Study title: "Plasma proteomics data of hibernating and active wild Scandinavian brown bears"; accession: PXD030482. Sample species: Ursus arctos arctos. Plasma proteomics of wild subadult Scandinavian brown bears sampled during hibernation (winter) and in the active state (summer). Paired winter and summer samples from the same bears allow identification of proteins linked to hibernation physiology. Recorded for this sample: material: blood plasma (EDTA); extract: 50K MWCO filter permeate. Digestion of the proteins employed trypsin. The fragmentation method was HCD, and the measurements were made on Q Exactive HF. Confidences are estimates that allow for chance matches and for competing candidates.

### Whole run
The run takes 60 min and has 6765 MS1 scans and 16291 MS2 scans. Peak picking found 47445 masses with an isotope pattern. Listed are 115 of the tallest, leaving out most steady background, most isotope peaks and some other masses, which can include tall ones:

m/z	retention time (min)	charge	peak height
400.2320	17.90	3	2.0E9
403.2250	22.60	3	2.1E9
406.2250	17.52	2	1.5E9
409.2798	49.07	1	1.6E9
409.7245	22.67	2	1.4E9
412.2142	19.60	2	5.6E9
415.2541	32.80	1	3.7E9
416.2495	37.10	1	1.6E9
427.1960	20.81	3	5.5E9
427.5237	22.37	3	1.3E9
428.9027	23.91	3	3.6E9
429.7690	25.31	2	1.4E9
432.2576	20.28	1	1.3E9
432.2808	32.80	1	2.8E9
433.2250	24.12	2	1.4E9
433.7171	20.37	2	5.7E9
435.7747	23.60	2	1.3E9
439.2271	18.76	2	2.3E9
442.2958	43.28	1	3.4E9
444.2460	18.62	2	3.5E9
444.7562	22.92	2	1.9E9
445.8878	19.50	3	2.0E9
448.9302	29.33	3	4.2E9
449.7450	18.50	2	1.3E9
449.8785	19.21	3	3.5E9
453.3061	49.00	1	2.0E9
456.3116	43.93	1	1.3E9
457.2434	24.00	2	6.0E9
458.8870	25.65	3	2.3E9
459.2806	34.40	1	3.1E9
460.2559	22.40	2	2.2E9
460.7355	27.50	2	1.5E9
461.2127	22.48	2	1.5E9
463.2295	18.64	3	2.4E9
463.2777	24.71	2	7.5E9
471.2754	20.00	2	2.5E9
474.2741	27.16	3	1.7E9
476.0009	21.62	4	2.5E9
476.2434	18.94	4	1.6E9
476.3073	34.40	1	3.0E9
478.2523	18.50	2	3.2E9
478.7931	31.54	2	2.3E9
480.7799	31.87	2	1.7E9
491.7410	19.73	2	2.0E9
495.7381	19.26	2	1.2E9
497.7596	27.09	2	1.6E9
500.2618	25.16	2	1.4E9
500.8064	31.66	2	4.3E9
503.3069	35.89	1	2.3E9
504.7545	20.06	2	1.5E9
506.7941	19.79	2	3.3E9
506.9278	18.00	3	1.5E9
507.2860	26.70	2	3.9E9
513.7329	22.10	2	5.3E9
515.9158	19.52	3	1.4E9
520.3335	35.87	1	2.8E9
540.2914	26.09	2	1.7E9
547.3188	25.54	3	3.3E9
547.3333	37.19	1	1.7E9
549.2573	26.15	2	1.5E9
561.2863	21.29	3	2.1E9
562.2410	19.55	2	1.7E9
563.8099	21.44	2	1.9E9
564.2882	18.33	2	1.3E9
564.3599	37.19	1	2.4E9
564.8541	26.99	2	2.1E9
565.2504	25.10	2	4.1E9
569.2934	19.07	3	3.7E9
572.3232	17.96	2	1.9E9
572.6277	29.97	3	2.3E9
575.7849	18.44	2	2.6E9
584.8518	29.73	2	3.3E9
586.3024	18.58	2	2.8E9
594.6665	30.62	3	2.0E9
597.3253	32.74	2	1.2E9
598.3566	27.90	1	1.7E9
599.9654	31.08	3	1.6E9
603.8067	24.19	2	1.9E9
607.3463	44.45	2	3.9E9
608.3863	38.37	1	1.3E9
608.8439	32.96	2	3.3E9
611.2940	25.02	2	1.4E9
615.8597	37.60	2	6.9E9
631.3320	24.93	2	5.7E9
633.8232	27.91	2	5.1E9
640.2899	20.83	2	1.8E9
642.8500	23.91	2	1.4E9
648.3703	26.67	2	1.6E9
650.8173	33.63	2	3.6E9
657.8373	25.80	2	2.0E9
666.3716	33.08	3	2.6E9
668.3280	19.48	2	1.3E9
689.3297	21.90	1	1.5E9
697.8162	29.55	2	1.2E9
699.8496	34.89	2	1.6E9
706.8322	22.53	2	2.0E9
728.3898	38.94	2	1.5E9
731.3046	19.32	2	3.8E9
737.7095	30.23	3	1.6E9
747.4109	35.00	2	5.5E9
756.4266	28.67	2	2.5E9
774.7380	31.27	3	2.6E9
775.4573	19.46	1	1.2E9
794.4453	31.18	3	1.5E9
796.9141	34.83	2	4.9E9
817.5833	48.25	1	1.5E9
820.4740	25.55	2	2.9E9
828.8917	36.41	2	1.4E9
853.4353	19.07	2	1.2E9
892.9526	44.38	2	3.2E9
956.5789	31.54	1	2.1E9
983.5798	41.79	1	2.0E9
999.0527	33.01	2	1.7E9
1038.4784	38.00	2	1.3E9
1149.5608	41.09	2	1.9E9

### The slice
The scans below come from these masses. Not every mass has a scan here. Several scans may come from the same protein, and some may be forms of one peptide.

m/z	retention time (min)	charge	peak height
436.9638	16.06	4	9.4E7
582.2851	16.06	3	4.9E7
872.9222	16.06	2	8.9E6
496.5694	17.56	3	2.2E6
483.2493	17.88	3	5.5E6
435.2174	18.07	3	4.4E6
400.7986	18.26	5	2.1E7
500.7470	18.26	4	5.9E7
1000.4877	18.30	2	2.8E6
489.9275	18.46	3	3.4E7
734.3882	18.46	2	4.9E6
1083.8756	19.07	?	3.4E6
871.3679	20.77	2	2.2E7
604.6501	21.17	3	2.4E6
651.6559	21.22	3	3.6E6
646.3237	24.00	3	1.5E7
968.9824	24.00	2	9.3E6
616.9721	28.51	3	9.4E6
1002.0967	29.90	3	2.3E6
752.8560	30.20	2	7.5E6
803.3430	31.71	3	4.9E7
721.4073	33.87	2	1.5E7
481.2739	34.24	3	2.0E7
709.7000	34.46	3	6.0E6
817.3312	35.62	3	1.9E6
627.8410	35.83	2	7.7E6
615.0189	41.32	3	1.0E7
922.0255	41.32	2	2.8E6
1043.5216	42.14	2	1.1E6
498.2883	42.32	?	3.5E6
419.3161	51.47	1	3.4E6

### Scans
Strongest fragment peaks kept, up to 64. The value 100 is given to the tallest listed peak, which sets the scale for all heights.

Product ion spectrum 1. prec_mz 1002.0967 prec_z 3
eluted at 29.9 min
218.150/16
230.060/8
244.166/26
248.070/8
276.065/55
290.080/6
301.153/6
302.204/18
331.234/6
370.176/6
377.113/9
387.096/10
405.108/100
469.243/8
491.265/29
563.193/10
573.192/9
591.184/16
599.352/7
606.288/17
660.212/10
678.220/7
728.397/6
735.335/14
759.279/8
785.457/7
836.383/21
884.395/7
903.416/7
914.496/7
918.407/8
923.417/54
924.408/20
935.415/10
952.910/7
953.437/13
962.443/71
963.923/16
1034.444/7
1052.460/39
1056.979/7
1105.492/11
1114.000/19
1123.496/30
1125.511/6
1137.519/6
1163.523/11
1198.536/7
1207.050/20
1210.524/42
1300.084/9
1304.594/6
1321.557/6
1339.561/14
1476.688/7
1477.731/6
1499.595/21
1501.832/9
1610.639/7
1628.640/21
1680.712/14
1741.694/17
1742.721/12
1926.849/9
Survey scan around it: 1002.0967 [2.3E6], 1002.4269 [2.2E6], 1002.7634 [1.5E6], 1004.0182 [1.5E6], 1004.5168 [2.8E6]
Top candidate: C(cam)DEWSVNSVGKIEC(cam)ESAESTEDC(cam)IAK via the M+1 peak (0.99)
Fragment ions: y2 = 218.150; a2 = 248.070; b2 = 276.065; internal-EC(cam) = 290.080; internal-SVN = 301.153; y3 = 331.234; a3 = 377.113; b3-18 = 387.096; b3 = 405.108; y4 = 491.265; a4 = 563.193; b4 = 591.184; y5 = 606.288; b5-18 = 660.212; b5 = 678.220; y6 = 735.335; b6-18 = 759.279; y7 = 836.383; y8 = 923.417; y16^2 = 935.415; y17^2 = 963.923; y9-18 = 1034.444; y9 = 1052.460; y19^2 = 1056.979; y10-18 = 1105.492; y20^2 = 1114.000; y10 = 1123.496; y21^2 = 1163.523; y22-17^2 = 1198.536; y22^2 = 1207.050; y11 = 1210.524; y23^2 = 1300.084; y12-18 = 1321.557; y12 = 1339.561; y13 = 1499.595; y14-18 = 1610.639; y14 = 1628.640; y17 = 1926.849

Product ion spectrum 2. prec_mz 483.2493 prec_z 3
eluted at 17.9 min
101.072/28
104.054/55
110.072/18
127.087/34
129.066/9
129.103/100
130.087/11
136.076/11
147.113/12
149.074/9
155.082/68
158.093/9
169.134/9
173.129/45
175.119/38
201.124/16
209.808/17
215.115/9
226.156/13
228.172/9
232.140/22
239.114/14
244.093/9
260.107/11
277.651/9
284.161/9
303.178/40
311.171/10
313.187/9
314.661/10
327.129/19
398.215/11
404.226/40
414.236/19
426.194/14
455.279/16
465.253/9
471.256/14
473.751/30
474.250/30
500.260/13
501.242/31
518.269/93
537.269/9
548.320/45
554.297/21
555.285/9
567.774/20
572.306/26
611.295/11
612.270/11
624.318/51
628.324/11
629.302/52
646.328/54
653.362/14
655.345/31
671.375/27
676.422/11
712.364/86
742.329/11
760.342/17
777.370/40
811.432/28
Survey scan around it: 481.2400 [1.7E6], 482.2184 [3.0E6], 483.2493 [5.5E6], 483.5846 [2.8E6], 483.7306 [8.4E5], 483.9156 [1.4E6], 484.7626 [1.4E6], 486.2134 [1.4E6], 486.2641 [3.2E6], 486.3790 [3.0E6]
Top candidate: VKDQTVMQNTAGR (0.98)
Fragment ions: immonium Q = 101.072; immonium M = 104.054; internal-AG = 129.066; y1-17 = 158.093; internal-TV-28 = 173.129; y1 = 175.119; internal-TV = 201.124; y2-17 = 215.115; b2 = 228.172; y2 = 232.140; internal-DQ = 244.093; internal-MQ = 260.107; b5-18^2 = 277.651; y3 = 303.178; y6-18^2 = 314.661; y4 = 404.226; b4 = 471.256; y5-18 = 500.260; y5-17 = 501.242; y5 = 518.269; b5-18 = 554.297; b5 = 572.306; y6-18 = 628.324; y6-17 = 629.302; y6 = 646.328; b6-18 = 653.362; b6 = 671.375; y7-17 = 760.342; y7 = 777.370

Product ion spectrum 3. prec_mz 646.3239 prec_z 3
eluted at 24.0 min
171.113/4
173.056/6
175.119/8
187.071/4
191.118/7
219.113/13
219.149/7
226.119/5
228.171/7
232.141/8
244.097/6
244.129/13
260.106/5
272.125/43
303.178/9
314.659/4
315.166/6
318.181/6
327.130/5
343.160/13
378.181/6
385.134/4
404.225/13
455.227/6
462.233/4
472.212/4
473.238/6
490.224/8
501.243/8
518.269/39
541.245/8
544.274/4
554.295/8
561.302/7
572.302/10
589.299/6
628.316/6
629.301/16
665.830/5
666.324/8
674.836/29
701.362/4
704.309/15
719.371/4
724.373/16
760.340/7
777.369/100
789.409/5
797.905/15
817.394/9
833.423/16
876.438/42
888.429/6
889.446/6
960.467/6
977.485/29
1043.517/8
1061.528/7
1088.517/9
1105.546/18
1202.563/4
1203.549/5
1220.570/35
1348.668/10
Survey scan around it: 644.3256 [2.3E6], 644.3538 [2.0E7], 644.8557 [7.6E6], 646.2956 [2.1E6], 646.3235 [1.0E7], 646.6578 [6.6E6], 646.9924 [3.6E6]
Compared with scan 2, this peptide measures about 489.22 Da heavier. The peaks in common include scan 2's y1, y2, y3, y4, y5 and y7. Shifted by that mass: scan 2's b5 to 1061.528 (b10 here).
Top candidate: GDVAFVKDQTVMQNTAGR (0.99)
Fragment ions: internal-VA = 171.113; b2 = 173.056; y1 = 175.119; internal-AF-28 = 191.118; internal-AF = 219.113; internal-VK = 228.171; y2 = 232.141; a3 = 244.129; internal-MQ = 260.106; b3 = 272.125; y3 = 303.178; y6-18^2 = 314.659; a4 = 315.166; internal-VAF = 318.181; b4 = 343.160; y4 = 404.225; internal-KDQT = 473.238; y5-17 = 501.243; y5 = 518.269; y10-18^2 = 544.274; a6 = 561.302; b6 = 589.299; y6-18 = 628.316; y6-17 = 629.301; y12-18^2 = 665.830; y12-17^2 = 666.324; y12^2 = 674.836; y13^2 = 724.373; y7-17 = 760.340; y7 = 777.369; y14^2 = 797.905; y15^2 = 833.423; y8 = 876.438; y9 = 977.485; b10-18 = 1043.517; b10 = 1061.528; y10-17 = 1088.517; y10 = 1105.546; y11-18 = 1202.563; y11-17 = 1203.549; y11 = 1220.570; y12 = 1348.668

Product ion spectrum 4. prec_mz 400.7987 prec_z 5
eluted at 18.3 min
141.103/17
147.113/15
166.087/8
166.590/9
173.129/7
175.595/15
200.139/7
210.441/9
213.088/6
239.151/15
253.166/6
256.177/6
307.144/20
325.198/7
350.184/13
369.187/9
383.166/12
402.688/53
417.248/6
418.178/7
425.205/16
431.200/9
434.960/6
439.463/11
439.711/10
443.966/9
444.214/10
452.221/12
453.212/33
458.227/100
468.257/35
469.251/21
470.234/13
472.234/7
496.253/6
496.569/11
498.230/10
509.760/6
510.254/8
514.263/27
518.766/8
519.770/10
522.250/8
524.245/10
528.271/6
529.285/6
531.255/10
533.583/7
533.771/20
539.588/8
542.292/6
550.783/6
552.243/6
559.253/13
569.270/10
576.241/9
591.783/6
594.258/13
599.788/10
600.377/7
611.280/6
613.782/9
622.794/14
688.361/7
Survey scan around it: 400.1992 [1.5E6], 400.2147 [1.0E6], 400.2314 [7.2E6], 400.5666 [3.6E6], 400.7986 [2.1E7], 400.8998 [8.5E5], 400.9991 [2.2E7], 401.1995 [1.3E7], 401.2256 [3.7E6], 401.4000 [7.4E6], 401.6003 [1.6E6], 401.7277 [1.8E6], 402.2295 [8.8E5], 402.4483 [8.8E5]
Top candidate: NLREDVRPDTPRDEC(cam)K (0.99)
Fragment ions: y1 = 147.113; a2 = 200.139; y2 = 307.144; internal-RPD = 369.187; y6^2 = 402.688; y3-18 = 418.178; y10^3 = 425.205; y7^2 = 453.212; y11^3 = 458.227; internal-DVRP = 468.257; internal-RPDT = 470.234; b4-17 = 496.253; y12^3 = 496.569; internal-PRDE = 498.230; internal-LRED = 514.263; y13^3 = 539.588; y9^2 = 559.253; b5-17 = 611.280

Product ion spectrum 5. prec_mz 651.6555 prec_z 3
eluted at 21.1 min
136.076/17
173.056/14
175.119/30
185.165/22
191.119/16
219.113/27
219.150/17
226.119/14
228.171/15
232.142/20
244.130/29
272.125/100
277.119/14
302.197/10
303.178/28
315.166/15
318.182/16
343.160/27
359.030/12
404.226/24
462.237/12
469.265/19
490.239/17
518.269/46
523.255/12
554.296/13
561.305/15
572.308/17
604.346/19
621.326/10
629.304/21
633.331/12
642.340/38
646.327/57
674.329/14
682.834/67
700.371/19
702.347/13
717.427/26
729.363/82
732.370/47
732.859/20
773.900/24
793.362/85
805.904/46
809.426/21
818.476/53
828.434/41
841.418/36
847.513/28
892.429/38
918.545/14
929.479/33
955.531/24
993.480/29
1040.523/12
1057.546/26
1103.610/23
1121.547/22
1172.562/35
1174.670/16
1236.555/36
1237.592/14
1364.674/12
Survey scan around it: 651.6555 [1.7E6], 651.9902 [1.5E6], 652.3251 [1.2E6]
Relative to scan 3, the neutral mass is about 15.99 Da heavier. Shared peaks include that scan's b2, b3, b4, y1, y2, y3, y4 and y5. Shifted by that mass: scan 3's y7 to 793.362, y8 to 892.429, y9 to 993.480, y10 to 1121.547, y11 to 1236.555.
Top candidate: GDVAFVKDQTVM(ox)QNTAGR (0.99)
Fragment ions: b2 = 173.056; y1 = 175.119; internal-AF-28 = 191.119; internal-AF = 219.113; internal-VK = 228.171; y2 = 232.142; a3 = 244.130; b3 = 272.125; y3 = 303.178; a4 = 315.166; internal-VAF = 318.182; b4 = 343.160; y4 = 404.226; y5 = 518.269; y6-17 = 629.304; y6 = 646.327; y12-17^2 = 674.329; y12^2 = 682.834; b7-17 = 700.371; y7-64 = 729.363; y13^2 = 732.370; y14-64^2 = 773.900; y7 = 793.362; y14^2 = 805.904; y15-64^2 = 809.426; y8-64 = 828.434; y15^2 = 841.418; y8 = 892.429; y9-64 = 929.479; y9 = 993.480; y10-64 = 1057.546; y10 = 1121.547; y11-64 = 1172.562; y11 = 1236.555; y12 = 1364.674

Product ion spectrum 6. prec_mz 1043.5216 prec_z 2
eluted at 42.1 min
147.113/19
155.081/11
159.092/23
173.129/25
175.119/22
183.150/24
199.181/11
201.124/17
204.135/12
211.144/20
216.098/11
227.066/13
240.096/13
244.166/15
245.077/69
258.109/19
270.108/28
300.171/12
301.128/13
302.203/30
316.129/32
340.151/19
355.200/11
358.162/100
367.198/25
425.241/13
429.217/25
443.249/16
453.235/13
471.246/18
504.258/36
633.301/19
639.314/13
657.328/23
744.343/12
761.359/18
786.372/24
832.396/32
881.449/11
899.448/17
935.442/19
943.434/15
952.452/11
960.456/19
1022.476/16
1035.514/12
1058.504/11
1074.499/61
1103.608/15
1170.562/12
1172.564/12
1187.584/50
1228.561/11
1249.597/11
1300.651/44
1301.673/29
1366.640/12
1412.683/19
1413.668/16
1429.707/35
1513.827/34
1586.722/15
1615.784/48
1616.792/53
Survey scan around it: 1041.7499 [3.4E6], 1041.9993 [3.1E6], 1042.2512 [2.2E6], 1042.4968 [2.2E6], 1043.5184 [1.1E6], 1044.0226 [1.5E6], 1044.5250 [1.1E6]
Top candidate: EDLIWELLNQAQEHYGK (0.99)
Fragment ions: y1 = 147.113; immonium W = 159.092; y2 = 204.135; b2-18 = 227.066; internal-QE-18 = 240.096; b2 = 245.077; internal-QE = 258.109; internal-IW = 300.171; internal-HY = 301.128; internal-WE = 316.129; b3-18 = 340.151; b3 = 358.162; y3 = 367.198; internal-IWE = 429.217; a4 = 443.249; b4-18 = 453.235; b4 = 471.246; y4 = 504.258; y5 = 633.301; b5-18 = 639.314; b5 = 657.328; y6 = 761.359; b6 = 786.372; y7 = 832.396; b7-18 = 881.449; b7 = 899.448; y8-17 = 943.434; y8 = 960.456; y9 = 1074.499; y10-17 = 1170.562; y10 = 1187.584; y12-17 = 1412.683; y12 = 1429.707; y13 = 1615.784; y13+i = 1616.792

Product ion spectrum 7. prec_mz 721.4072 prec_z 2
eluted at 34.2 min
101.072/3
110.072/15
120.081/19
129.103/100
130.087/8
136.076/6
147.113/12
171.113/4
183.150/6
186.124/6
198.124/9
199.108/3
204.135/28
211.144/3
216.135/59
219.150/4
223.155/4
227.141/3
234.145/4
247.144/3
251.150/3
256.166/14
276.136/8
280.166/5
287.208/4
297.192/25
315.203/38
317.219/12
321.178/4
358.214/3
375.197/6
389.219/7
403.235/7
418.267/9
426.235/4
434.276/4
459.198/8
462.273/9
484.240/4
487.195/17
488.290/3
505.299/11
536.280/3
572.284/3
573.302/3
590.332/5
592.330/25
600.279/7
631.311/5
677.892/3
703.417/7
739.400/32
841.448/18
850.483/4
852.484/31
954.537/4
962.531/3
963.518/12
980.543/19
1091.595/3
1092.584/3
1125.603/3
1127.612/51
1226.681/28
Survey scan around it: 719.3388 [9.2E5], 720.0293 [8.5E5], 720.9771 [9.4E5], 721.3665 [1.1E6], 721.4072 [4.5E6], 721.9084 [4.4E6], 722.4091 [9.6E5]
Top candidate: SKVFQLFSSTLGK (0.99)
Fragment ions: immonium Q = 101.072; immonium F = 120.081; y1-18 = 129.103; y1-17 = 130.087; y1 = 147.113; internal-LG = 171.113; y2-18 = 186.124; b2-18 = 198.124; b2-17 = 199.108; y2 = 204.135; b2 = 216.135; internal-VF-28 = 219.150; internal-VF = 247.144; internal-FQ = 276.136; a3 = 287.208; b3-18 = 297.192; b3 = 315.203; y3 = 317.219; internal-FQL = 389.219; y4 = 418.267; a4 = 434.276; b4 = 462.273; internal-VFQL = 488.290; y5 = 505.299; b5-17 = 573.302; b5 = 590.332; y6 = 592.330; y12^2 = 677.892; b6 = 703.417; y7 = 739.400; b7 = 850.483; y8 = 852.484; y9-18 = 962.531; y9-17 = 963.518; y9 = 980.543; b10 = 1125.603; y10 = 1127.612; y11 = 1226.681

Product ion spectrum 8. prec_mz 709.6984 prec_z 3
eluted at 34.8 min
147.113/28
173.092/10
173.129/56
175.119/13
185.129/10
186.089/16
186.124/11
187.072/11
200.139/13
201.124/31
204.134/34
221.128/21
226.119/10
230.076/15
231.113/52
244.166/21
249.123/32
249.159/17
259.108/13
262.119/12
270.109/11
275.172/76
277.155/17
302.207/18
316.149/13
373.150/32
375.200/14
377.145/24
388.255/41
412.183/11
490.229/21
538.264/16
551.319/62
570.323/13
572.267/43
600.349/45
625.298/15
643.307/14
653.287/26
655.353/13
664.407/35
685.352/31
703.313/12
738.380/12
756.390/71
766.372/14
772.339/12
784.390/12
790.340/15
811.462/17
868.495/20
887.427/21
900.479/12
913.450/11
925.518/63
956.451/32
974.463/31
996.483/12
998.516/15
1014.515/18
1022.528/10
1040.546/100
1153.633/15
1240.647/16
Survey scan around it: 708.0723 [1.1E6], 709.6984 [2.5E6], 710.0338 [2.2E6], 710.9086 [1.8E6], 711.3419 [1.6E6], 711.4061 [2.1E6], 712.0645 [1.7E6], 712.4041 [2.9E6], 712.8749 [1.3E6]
Top candidate: IAKGEADAMSLDGGFIYIAGK (0.99)
Fragment ions: y1 = 147.113; internal-SL-28 = 173.129; b2 = 185.129; y2-18 = 186.124; internal-GE = 187.072; internal-AK = 200.139; internal-SL = 201.124; y2 = 204.134; internal-DGG = 230.076; internal-GGF = 262.119; y3 = 275.172; b6-17^2 = 277.155; internal-SLD = 316.149; internal-GGFI = 375.200; internal-DGGF = 377.145; y4 = 388.255; y5 = 551.319; b6 = 570.323; y6 = 664.407; b7 = 685.352; b8-18 = 738.380; b8 = 756.390; y7 = 811.462; y8 = 868.495; b9 = 887.427; y9 = 925.518; b10-18 = 956.451; b10 = 974.463; y10-18 = 1022.528; y10 = 1040.546; y11 = 1153.633; y12 = 1240.647

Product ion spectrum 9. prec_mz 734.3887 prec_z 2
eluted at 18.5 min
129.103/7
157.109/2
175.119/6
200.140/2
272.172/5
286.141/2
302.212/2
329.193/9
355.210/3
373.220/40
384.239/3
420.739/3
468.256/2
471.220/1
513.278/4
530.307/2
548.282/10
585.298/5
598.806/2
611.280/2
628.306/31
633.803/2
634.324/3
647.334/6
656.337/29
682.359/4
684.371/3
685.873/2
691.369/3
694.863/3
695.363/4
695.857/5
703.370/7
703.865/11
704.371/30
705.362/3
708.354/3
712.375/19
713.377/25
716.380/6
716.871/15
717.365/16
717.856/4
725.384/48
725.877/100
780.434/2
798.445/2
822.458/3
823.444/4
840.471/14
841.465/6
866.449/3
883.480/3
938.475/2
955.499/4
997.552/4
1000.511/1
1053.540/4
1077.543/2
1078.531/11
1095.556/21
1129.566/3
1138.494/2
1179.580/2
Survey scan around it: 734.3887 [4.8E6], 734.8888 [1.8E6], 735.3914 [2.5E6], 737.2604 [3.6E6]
Top candidate: NLREDVRPDTPR (0.99)
Fragment ions: y1-18 = 157.109; y1 = 175.119; a2 = 200.140; y2 = 272.172; y3-18 = 355.210; y3 = 373.220; b3 = 384.239; y7^2 = 420.739; internal-DVRP = 468.256; y4-17 = 471.220; b4 = 513.278; b9^2 = 548.282; y5 = 585.298; b10^2 = 598.806; b5-17 = 611.280; b5 = 628.306; b11^2 = 647.334; p-18^2 = 725.384; p-17^2 = 725.877; y7-18 = 822.458; y7-17 = 823.444; y7 = 840.471; b7-17 = 866.449; b7 = 883.480; y8-17 = 938.475; y8 = 955.499; b9-18 = 1077.543; b9-17 = 1078.531; b9 = 1095.556; b10-17 = 1179.580

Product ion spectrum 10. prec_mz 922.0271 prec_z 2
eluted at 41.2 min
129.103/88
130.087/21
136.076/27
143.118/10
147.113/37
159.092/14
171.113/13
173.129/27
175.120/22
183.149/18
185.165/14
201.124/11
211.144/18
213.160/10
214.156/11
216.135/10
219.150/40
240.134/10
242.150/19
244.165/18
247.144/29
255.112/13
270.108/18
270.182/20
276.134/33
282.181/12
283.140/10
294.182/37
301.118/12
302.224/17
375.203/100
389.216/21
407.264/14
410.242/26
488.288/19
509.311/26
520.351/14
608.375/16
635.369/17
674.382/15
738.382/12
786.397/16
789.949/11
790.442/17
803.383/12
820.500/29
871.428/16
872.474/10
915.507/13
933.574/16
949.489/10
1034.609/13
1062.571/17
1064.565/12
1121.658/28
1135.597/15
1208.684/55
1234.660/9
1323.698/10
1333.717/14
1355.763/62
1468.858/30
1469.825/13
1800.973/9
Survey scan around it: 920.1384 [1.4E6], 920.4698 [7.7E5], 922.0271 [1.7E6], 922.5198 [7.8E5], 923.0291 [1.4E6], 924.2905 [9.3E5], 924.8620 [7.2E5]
Top candidate: VFQLFSSTLGKDLLFK (0.99)
Fragment ions: y1-18 = 129.103; y1-17 = 130.087; internal-LG-28 = 143.118; y1 = 147.113; internal-LG = 171.113; internal-QL-28 = 214.156; a2 = 219.150; internal-QL = 242.150; b2 = 247.144; internal-FQ = 276.134; y2 = 294.182; b3 = 375.203; internal-FQL = 389.216; y3 = 407.264; b4 = 488.288; y9-17^2 = 509.311; y4 = 520.351; y5 = 635.369; y14-18^2 = 789.949; y14-17^2 = 790.442; y7 = 820.500; y8 = 933.574; b10-18 = 1062.571; y10 = 1121.658; b11 = 1208.684; b12 = 1323.698; y12 = 1355.763; y13 = 1468.858

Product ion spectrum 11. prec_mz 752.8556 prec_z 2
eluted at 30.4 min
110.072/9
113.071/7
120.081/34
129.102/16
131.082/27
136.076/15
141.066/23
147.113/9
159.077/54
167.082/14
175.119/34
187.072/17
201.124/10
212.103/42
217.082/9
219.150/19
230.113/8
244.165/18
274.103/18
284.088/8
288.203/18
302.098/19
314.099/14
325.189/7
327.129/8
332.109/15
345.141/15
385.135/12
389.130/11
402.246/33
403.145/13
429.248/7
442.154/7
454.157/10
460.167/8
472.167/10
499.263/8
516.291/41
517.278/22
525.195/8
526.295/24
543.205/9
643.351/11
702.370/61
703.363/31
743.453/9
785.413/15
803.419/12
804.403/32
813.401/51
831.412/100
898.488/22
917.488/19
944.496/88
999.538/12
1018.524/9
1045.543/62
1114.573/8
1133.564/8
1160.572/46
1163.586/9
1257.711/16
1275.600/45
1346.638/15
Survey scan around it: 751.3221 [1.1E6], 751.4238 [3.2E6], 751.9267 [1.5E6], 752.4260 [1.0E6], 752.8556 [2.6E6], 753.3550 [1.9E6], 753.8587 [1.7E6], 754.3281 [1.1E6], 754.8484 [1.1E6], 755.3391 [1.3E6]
Top candidate: ASADDTLT(fo)WNNLR (0.90)
Fragment ions: a2 = 131.082; b2-18 = 141.066; b2 = 159.077; y1 = 175.119; internal-AD = 187.072; b3-18 = 212.103; internal-DT = 217.082; b3 = 230.113; internal-SAD = 274.103; y2 = 288.203; internal-ADD = 302.098; internal-DDT-18 = 314.099; b4-18 = 327.129; internal-DDT = 332.109; b4 = 345.141; internal-SADD = 389.130; y3 = 402.246; internal-ADDT = 403.145; b5-18 = 442.154; b5 = 460.167; y4-17 = 499.263; y4 = 516.291; b6-18 = 543.205; y5 = 702.370; y6-18 = 813.401; y6 = 831.412; y7 = 944.496; y8 = 1045.543; y9 = 1160.572; y10 = 1275.600; y11 = 1346.638

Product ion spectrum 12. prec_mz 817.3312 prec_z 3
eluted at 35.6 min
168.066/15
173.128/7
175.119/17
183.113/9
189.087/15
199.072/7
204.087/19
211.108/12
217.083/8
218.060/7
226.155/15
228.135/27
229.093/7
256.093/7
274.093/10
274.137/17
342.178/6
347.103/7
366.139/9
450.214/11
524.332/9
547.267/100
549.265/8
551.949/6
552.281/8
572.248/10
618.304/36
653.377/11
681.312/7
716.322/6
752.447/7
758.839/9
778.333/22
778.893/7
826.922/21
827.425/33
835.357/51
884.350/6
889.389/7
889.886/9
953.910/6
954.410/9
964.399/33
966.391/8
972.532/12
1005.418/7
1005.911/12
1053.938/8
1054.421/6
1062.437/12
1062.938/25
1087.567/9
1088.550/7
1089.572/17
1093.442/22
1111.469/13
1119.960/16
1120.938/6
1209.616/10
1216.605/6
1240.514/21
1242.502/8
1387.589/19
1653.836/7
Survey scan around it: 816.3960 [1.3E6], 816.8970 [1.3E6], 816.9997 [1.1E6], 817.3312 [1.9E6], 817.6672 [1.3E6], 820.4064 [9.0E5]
Top candidate: FFEEGC(cam)APGS(O-HexNAc3Hex1NeuAc1)MR (0.90)
Fragment ions: HexNAc-2H2O oxonium = 168.066; y1 = 175.119; HexNAc oxonium = 204.087; internal-GC(cam) = 218.060; NeuAc-H2O oxonium = 274.093; y5^2 = 274.137; internal-EGC(cam) = 347.103; HexHexNAc oxonium = 366.139; y4 = 450.214; y5 = 547.267; y6 = 618.304; y7 = 778.333; y8 = 835.357; y9 = 964.399; y10 = 1093.442; y11 = 1240.514; Y0 = 1387.589

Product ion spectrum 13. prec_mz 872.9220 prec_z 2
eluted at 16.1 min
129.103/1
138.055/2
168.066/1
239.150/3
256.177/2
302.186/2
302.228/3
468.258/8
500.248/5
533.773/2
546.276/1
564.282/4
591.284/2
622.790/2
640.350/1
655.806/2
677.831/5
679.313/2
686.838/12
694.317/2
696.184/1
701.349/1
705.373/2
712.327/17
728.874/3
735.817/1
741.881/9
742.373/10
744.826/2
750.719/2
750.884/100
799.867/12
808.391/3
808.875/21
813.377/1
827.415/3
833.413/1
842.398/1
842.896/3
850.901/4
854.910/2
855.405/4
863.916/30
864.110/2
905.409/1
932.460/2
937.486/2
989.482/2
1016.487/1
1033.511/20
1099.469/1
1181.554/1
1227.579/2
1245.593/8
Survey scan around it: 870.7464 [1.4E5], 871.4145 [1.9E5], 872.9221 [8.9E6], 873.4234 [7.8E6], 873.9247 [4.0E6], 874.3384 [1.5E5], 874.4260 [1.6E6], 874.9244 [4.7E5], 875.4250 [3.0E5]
Top candidate: EDVRPDTPRDEC(cam)KK (0.99)
Fragment ions: y1-18 = 129.103; internal-VR = 256.177; internal-DVRP = 468.258; b4 = 500.248; b9^2 = 533.773; y4-18 = 546.276; y4 = 564.282; b10^2 = 591.284; b11^2 = 655.806; y5 = 679.313; b6-18 = 694.317; y11^2 = 701.349; b6 = 712.327; b12^2 = 735.817; y12-18^2 = 741.881; y12-17^2 = 742.373; y12^2 = 750.884; b13^2 = 799.867; y13^2 = 808.391; b7 = 813.377; p-18^2 = 863.916; y7 = 932.460; y8-17 = 1016.487; y8 = 1033.511; b10 = 1181.554; y10-18 = 1227.579; y10 = 1245.593

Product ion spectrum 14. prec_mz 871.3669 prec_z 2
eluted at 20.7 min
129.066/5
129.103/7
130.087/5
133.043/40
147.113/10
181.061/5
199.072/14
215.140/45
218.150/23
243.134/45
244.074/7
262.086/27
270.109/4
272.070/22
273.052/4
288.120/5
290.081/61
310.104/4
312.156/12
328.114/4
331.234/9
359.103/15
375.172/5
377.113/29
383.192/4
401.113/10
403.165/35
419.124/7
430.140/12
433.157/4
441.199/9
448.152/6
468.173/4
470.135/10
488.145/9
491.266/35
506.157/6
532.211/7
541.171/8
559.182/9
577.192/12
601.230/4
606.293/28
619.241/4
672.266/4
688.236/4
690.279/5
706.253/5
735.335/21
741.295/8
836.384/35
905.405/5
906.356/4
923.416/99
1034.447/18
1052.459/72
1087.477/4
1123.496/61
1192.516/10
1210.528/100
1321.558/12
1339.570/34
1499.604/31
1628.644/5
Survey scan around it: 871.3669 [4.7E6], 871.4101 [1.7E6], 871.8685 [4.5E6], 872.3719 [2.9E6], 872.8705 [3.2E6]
Top candidate: IEC(cam)ESAESTEDC(cam)IAK (0.99)
Fragment ions: y1-18 = 129.103; y1-17 = 130.087; immonium C(cam) = 133.043; y1 = 147.113; a2 = 215.140; y2 = 218.150; b2 = 243.134; internal-EC(cam)-28 = 262.086; internal-ESA-18 = 270.109; internal-EC(cam)-18 = 272.070; internal-ESA = 288.120; internal-EC(cam) = 290.081; y3 = 331.234; internal-C(cam)ES-18 = 359.103; a3 = 375.172; internal-C(cam)ES = 377.113; internal-EC(cam)E-18 = 401.113; b3 = 403.165; internal-EC(cam)E = 419.124; internal-STED = 433.157; internal-C(cam)ESA = 448.152; y4 = 491.266; internal-EC(cam)ES = 506.157; b4 = 532.211; b5-18 = 601.230; y5 = 606.293; b5 = 619.241; b6-18 = 672.266; b6 = 690.279; y6 = 735.335; y13-18^2 = 741.295; y7 = 836.384; y8-18 = 905.405; b8 = 906.356; y8 = 923.416; y9-18 = 1034.447; y9 = 1052.459; y10 = 1123.496; y11-18 = 1192.516; y11 = 1210.528; y12-18 = 1321.558; y12 = 1339.570; y13 = 1499.604; y14 = 1628.644

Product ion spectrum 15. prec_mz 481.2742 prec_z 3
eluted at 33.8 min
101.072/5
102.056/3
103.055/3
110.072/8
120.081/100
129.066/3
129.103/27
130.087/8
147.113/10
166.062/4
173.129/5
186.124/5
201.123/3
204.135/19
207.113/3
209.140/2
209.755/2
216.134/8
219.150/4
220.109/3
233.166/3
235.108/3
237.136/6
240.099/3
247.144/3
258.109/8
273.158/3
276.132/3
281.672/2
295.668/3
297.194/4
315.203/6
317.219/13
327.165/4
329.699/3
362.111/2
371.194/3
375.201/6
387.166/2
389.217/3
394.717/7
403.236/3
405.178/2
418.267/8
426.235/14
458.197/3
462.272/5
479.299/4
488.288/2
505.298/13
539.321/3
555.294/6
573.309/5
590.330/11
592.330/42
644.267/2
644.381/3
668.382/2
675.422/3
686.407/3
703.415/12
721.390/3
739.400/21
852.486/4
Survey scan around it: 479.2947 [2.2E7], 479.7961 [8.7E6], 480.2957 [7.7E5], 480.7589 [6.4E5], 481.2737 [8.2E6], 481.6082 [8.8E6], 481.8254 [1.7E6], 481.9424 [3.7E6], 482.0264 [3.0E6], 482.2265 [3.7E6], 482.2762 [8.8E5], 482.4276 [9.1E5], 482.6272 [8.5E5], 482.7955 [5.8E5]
Same neutral mass as scan 7, in a different charge state and at about the same time. The peaks in common include that scan's y1, y2, y3, y4, y5, y6, y7 and y8.
Top candidate: SKVFQLFSSTLGK (0.99)
Fragment ions: immonium Q = 101.072; immonium F = 120.081; y1-18 = 129.103; y1-17 = 130.087; y1 = 147.113; y2-18 = 186.124; y4-17^2 = 201.123; y2 = 204.135; internal-FS-28 = 207.113; b2 = 216.134; internal-VF-28 = 219.150; internal-FS = 235.108; internal-VF = 247.144; internal-FQ = 276.132; b5^2 = 295.668; b3-18 = 297.194; b3 = 315.203; y3 = 317.219; internal-VFQ = 375.201; internal-FQL = 389.217; y4 = 418.267; b4 = 462.272; internal-VFQL = 488.288; y5 = 505.298; b5-17 = 573.309; b5 = 590.330; y6 = 592.330; a6 = 675.422; b6 = 703.415; y7-18 = 721.390; y7 = 739.400; y8 = 852.486

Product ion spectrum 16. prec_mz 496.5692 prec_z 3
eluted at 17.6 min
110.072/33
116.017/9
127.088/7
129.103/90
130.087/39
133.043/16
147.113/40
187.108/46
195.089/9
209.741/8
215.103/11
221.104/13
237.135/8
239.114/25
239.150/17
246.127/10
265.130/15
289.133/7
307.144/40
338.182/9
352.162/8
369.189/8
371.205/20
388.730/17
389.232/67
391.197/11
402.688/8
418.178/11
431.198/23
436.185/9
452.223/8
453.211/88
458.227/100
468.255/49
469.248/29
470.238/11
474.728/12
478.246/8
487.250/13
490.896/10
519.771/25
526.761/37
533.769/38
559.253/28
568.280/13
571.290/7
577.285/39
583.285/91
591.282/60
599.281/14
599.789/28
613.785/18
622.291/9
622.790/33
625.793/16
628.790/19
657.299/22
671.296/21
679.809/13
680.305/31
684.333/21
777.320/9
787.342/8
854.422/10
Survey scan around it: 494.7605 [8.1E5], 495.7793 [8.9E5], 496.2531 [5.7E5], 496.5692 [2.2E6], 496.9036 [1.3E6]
Relative to scan 4, this peptide measures about 512.27 Da lighter. Recurring here: scan 4's y1, y2, y6^2, y7^2, y9^2 and y11^3.
Top candidate: DVRPDTPRDEC(cam)K (0.99)
Fragment ions: y1-18 = 129.103; y1-17 = 130.087; immonium C(cam) = 133.043; y1 = 147.113; a2 = 187.108; b2 = 215.103; y2-18 = 289.133; y2 = 307.144; internal-RPD = 369.189; b3 = 371.205; b7^2 = 391.197; y6^2 = 402.688; y3-18 = 418.178; y3 = 436.185; y7^2 = 453.211; y11^3 = 458.227; b4 = 468.255; b8^2 = 469.248; internal-RPDT = 470.238; p-17^3 = 490.896; b9^2 = 526.761; y9^2 = 559.253; b5 = 583.285; b10^2 = 591.282; y10-17^2 = 628.790; b11^2 = 671.296; b6 = 684.333; y6-17 = 787.342

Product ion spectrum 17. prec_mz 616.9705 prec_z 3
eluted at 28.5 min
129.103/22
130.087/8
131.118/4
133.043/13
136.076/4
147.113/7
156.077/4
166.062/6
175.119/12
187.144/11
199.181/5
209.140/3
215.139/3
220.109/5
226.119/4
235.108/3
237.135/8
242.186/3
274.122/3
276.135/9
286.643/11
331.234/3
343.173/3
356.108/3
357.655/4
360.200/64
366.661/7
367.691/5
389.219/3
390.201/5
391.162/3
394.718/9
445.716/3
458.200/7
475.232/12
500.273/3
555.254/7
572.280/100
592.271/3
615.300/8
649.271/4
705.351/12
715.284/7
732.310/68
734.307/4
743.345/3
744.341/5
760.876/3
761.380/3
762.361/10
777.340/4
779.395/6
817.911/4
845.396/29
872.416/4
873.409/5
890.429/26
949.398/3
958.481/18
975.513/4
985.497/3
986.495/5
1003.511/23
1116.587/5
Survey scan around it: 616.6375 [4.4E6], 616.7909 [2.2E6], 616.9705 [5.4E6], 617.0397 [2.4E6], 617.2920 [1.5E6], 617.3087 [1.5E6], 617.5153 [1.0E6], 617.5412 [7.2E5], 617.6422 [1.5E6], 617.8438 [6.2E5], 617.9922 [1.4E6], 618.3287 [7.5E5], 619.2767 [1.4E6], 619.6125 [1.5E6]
Top candidate: LKEEDFELLC(cam)PDGQR (0.90)
Fragment ions: immonium C(cam) = 133.043; y1 = 175.119; b2 = 242.186; internal-LC(cam) = 274.122; y5^2 = 286.643; y3-17 = 343.173; y6-18^2 = 357.655; y3 = 360.200; y6^2 = 366.661; internal-FEL = 390.201; y4-17 = 458.200; y4 = 475.232; b4 = 500.273; y5-17 = 555.254; y5 = 572.280; b5 = 615.300; y6-17 = 715.284; y6 = 732.310; b6 = 762.361; y7 = 845.396; b7-18 = 873.409; y8 = 958.481

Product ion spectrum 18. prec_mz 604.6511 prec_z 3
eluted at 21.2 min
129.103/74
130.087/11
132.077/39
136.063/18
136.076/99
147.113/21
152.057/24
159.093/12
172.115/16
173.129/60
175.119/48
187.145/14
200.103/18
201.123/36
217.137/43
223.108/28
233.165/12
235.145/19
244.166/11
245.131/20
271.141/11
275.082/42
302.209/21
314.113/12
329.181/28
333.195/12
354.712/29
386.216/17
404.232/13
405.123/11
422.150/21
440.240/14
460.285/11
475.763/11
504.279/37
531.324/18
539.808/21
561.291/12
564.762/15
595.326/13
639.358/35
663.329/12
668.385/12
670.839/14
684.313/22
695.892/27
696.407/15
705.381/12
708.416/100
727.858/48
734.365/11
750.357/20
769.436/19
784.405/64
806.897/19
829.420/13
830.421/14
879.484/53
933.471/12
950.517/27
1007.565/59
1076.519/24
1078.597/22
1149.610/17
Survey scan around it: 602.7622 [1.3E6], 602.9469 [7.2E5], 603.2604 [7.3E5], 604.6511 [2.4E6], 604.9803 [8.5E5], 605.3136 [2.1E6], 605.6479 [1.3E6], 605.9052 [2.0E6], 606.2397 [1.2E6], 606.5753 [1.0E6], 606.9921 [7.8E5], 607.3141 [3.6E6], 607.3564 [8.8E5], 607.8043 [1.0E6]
Top candidate: NC(cam)FLAQAPNHAVVSRK (0.90)
Fragment ions: y1-18 = 129.103; y1-17 = 130.087; y1 = 147.113; b2 = 275.082; b3-17 = 405.123; b3 = 422.150; y10^2 = 539.808; y11-17^2 = 595.326; y12^2 = 639.358; y14^2 = 769.436

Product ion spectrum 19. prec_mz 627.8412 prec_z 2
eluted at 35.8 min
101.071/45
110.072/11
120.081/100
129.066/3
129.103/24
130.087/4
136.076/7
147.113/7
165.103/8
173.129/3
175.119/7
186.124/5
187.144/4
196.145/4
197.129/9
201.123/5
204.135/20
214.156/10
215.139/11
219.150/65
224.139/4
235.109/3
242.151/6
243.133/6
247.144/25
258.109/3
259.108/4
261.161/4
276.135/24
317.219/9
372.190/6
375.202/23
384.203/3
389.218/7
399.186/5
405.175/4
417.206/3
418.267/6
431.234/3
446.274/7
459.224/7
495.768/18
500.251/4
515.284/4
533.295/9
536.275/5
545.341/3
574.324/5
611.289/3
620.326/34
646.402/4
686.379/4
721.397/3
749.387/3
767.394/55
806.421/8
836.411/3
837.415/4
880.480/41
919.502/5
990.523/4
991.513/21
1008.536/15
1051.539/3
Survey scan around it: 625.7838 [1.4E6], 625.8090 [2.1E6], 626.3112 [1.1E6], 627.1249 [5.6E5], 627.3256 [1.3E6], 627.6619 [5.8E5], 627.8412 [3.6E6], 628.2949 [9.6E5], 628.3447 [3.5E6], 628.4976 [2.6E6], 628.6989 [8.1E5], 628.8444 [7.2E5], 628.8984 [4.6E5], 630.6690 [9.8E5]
Against scan 7, the neutral mass is about 187.13 Da lighter. Shared peaks include scan 7's y1, y2, y3 and y4.
Top candidate: VFQLFSS(fo)TLGK (0.90)
Fragment ions: immonium Q = 101.071; immonium F = 120.081; y1-18 = 129.103; y1-17 = 130.087; y1 = 147.113; y2-18 = 186.124; internal-TL-28 = 187.144; internal-TL-18 = 197.129; y2 = 204.135; internal-QL-28 = 214.156; internal-TL = 215.139; a2 = 219.150; internal-FS = 235.109; internal-QL = 242.151; b2 = 247.144; internal-LF = 261.161; internal-FQ = 276.135; y3 = 317.219; b3 = 375.202; y7^2 = 384.203; internal-FQL = 389.218; y4 = 418.267; y9-18^2 = 495.768; y5-18 = 515.284; y5 = 533.295; y6 = 620.326; y7-18 = 749.387; y7 = 767.394; b7 = 837.415; y8 = 880.480; y9-18 = 990.523; y9-17 = 991.513; y9 = 1008.536; b9 = 1051.539

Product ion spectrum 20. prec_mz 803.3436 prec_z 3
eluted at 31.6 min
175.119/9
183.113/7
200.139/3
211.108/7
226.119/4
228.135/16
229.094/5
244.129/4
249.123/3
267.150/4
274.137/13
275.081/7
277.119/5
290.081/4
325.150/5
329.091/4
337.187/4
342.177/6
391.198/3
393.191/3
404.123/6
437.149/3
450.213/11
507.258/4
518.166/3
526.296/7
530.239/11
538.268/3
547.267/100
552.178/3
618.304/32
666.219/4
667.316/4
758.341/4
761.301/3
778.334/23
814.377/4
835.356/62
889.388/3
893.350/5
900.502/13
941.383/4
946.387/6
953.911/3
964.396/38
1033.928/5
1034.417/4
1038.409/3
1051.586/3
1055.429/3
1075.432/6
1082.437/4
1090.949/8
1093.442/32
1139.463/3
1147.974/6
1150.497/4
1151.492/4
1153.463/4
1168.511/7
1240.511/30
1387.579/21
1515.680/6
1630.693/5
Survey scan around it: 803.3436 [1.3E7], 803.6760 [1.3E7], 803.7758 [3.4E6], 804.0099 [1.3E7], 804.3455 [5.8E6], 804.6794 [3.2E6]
Top candidate: INNC(cam)EFDKFFEEGC(cam)APGSMR (0.99)
Fragment ions: y1 = 175.119; a2 = 200.139; b2-17 = 211.108; internal-APG = 226.119; b2 = 228.135; internal-NN = 229.094; internal-DK = 244.129; internal-EF-28 = 249.123; y5^2 = 274.137; internal-NC(cam) = 275.081; internal-EF = 277.119; internal-C(cam)E = 290.081; b3-17 = 325.150; b3 = 342.177; internal-FDK = 391.198; y3 = 393.191; internal-NC(cam)E = 404.123; internal-C(cam)EF = 437.149; y4 = 450.213; internal-NNC(cam)E = 518.166; y5-17 = 530.239; internal-FDKF = 538.268; y5 = 547.267; internal-C(cam)EFD = 552.178; y6 = 618.304; y13^2 = 758.341; b6-17 = 761.301; y8 = 835.356; y15^2 = 889.388; b7 = 893.350; y9-18 = 946.387; y16^2 = 953.911; y9 = 964.396; y17^2 = 1033.928; y10-18 = 1075.432; y18-17^2 = 1082.437; y18^2 = 1090.949; y10 = 1093.442; y19-17^2 = 1139.463; y19^2 = 1147.974; b9-18 = 1150.497; b9-17 = 1151.492; b9 = 1168.511; y11 = 1240.511; y12 = 1387.579; y13 = 1515.680; b13 = 1630.693

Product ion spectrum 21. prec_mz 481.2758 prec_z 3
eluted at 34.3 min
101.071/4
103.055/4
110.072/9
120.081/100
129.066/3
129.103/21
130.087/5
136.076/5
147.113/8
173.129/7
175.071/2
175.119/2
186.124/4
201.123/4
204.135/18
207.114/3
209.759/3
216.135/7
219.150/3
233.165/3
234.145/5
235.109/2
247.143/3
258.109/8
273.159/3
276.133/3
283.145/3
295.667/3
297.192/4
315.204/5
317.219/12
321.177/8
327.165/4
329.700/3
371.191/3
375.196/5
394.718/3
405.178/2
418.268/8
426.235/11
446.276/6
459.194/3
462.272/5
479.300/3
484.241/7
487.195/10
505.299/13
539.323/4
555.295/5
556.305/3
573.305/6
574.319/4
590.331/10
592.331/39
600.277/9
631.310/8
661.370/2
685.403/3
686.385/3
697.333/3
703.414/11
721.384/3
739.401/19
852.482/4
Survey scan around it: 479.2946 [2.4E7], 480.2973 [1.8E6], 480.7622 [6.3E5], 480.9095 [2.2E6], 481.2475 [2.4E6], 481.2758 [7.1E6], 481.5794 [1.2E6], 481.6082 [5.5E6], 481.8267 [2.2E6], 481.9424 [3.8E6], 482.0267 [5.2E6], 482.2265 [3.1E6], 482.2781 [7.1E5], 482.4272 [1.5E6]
Same precursor as scan 15. Recurring here: that scan's y1, y2, y3, y4, y5, y6, y7 and y8.
Top candidate: SKVFQLFSSTLGK (0.99)
Fragment ions: immonium Q = 101.071; immonium F = 120.081; y1-18 = 129.103; y1-17 = 130.087; y1 = 147.113; internal-SS = 175.071; y2-18 = 186.124; y4-17^2 = 201.123; y2 = 204.135; internal-FS-28 = 207.114; b2 = 216.135; internal-VF-28 = 219.150; internal-FS = 235.109; internal-VF = 247.143; internal-FQ = 276.133; b5^2 = 295.667; b3-18 = 297.192; b3 = 315.204; y3 = 317.219; y4 = 418.268; b4 = 462.272; y5 = 505.299; b5-17 = 573.305; y6-18 = 574.319; b5 = 590.331; y6 = 592.331; b6-18 = 685.403; b6-17 = 686.385; b6 = 703.414; y7-18 = 721.384; y7 = 739.401; y8 = 852.482

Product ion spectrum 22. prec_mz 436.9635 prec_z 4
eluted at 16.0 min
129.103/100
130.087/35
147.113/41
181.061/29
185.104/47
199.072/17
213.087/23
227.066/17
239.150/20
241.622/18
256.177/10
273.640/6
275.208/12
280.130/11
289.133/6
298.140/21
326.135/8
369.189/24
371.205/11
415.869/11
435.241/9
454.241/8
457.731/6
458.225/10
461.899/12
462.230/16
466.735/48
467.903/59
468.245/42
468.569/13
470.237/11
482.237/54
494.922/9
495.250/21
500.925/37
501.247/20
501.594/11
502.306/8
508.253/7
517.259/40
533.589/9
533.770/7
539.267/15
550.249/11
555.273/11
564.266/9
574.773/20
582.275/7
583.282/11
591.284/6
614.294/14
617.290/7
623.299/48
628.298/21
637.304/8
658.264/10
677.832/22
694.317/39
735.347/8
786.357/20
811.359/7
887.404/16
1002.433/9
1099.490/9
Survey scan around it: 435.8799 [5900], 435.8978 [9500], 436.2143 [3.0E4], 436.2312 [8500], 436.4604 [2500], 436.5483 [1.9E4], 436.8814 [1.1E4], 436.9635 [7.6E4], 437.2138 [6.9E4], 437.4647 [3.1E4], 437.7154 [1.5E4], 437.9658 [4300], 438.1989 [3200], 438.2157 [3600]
Top candidate: EDVRPDTPRDEC(cam)KK (0.99)
Fragment ions: y1-18 = 129.103; y1-17 = 130.087; y1 = 147.113; internal-PD = 213.087; b2-18 = 227.066; b4-18^2 = 241.622; internal-VR = 256.177; y4-18^2 = 273.640; y2 = 275.208; internal-C(cam)K = 289.133; b3-18 = 326.135; internal-RPD = 369.189; internal-DVR = 371.205; y10^3 = 415.869; y3 = 435.241; y7-18^2 = 457.731; y7-17^2 = 458.225; y7^2 = 466.735; y11^3 = 467.903; internal-RPDT = 470.237; b4-18 = 482.237; y12^3 = 500.925; y8-18^2 = 508.253; y8^2 = 517.259; b9^2 = 533.770; y13^3 = 539.267; y9^2 = 574.773; b10-18^2 = 582.275; b10^2 = 591.284; y10-18^2 = 614.294; y10^2 = 623.299; internal-PRDEC(cam) = 658.264; b6-18 = 694.317; internal-PRDEC(cam)K = 786.357

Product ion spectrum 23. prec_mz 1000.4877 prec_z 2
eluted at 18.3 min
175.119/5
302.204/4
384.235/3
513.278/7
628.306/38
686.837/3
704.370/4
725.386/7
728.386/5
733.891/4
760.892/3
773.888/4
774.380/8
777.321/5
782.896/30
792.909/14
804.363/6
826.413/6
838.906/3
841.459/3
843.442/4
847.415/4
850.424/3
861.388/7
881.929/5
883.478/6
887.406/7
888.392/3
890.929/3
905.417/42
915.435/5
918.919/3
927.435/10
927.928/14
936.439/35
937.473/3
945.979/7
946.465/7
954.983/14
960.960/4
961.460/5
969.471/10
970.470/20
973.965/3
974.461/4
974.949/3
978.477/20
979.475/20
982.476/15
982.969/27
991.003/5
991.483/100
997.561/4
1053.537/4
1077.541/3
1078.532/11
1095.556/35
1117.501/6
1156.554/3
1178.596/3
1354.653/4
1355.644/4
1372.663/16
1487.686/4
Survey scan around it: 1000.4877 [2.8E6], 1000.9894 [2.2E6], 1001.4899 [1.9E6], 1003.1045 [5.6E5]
Against scan 16, this peptide measures about 512.28 Da heavier. Shifted by that mass, divided by the ion's charge: that scan's b3 to 883.478 (b7 here), b5 to 1095.556 (b9 here), b8^2 to 725.386 (b12^2 here), b9^2 to 782.896 (b13^2 here), b10^2 to 847.415 (b14^2 here).
Top candidate: NLREDVRPDTPRDEC(cam)K (0.99)
Fragment ions: b3 = 384.235; b4 = 513.278; b5 = 628.306; y11^2 = 686.837; b12^2 = 725.386; b13-18^2 = 773.888; b13-17^2 = 774.380; b13^2 = 782.896; y6 = 804.363; b14-17^2 = 838.906; b14^2 = 847.415; b7 = 883.478; y7-18 = 887.406; y7-17 = 888.392; y7 = 905.417; b15-17^2 = 918.919; b15^2 = 927.435; p-18^2 = 991.483; b9-18 = 1077.541; b9-17 = 1078.532; b9 = 1095.556; y9 = 1117.501; b10-18 = 1178.596; y11-18 = 1354.653; y11-17 = 1355.644; y11 = 1372.663; y12 = 1487.686

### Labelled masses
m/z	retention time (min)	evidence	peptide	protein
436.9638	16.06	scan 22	EDVRPDTPRDEC(cam)KK	Serotransferrin (A0A452RUE7)
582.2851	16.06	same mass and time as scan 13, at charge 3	EDVRPDTPRDEC(cam)KK	Serotransferrin (A0A452RUE7)
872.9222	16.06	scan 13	EDVRPDTPRDEC(cam)KK	Serotransferrin (A0A452RUE7)
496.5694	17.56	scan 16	DVRPDTPRDEC(cam)K	Serotransferrin (A0A452RUE7)
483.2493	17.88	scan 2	VKDQTVMQNTAGR	Serotransferrin (A0A452RUE7)
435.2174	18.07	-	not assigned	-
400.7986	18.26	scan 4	NLREDVRPDTPRDEC(cam)K	Serotransferrin (A0A452RUE7)
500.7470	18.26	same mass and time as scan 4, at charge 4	NLREDVRPDTPRDEC(cam)K	Serotransferrin (A0A452RUE7)
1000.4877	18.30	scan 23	NLREDVRPDTPRDEC(cam)K	Serotransferrin (A0A452RUE7)
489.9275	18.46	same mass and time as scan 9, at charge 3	NLREDVRPDTPR	Serotransferrin (A0A452RUE7)
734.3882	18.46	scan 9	NLREDVRPDTPR	Serotransferrin (A0A452RUE7)
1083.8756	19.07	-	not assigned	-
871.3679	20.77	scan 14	IEC(cam)ESAESTEDC(cam)IAK	Serotransferrin (A0A452RUE7)
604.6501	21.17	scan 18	NC(cam)FLAQAPNHAVVSRK	Serotransferrin (A0A452RUE7)
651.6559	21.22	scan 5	GDVAFVKDQTVM(ox)QNTAGR	Serotransferrin (A0A452RUE7)
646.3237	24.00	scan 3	GDVAFVKDQTVMQNTAGR	Serotransferrin (A0A452RUE7)
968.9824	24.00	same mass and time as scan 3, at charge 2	GDVAFVKDQTVMQNTAGR	Serotransferrin (A0A452RUE7)
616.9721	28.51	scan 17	LKEEDFELLC(cam)PDGQR	Serotransferrin (A0A452RUE7)
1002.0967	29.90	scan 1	C(cam)DEWSVNSVGKIEC(cam)ESAESTEDC(cam)IAK via the M+1 peak	Serotransferrin (A0A452RUE7)
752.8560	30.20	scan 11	ASADDTLT(fo)WNNLR	Serotransferrin (A0A452RUE7)
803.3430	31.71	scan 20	INNC(cam)EFDKFFEEGC(cam)APGSMR	Serotransferrin (A0A452RUE7)
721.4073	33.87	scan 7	SKVFQLFSSTLGK	Serotransferrin (A0A452RUE7)
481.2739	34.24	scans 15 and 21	SKVFQLFSSTLGK	Serotransferrin (A0A452RUE7)
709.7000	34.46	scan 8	IAKGEADAMSLDGGFIYIAGK	Serotransferrin (A0A452RUE7)
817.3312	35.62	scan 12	FFEEGC(cam)APGS(O-HexNAc3Hex1NeuAc1)MR	Serotransferrin (A0A452RUE7)
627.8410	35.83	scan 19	VFQLFSS(fo)TLGK	Serotransferrin (A0A452RUE7)
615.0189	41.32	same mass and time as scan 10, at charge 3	VFQLFSSTLGKDLLFK	Serotransferrin (A0A452RUE7)
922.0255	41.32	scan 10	VFQLFSSTLGKDLLFK	Serotransferrin (A0A452RUE7)
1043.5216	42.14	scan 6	EDLIWELLNQAQEHYGK	Serotransferrin (A0A452RUE7)
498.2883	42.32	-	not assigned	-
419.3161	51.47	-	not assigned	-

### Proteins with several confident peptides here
- Scans 1, 2, 3, 4, 5, 6, 7, 8, 9, 10, 11, 12, 13, 14, 15, 16, 17, 18, 19, 20, 21, 22 and 23: 18 peptides of Serotransferrin (TF, A0A452RUE7, Ursus americanus). These scans cover residues 285-301, 304-321, 350-366, 380-426, 460-472, 498-517, 558-575, 584-598 and 606-621 of its 709 residues.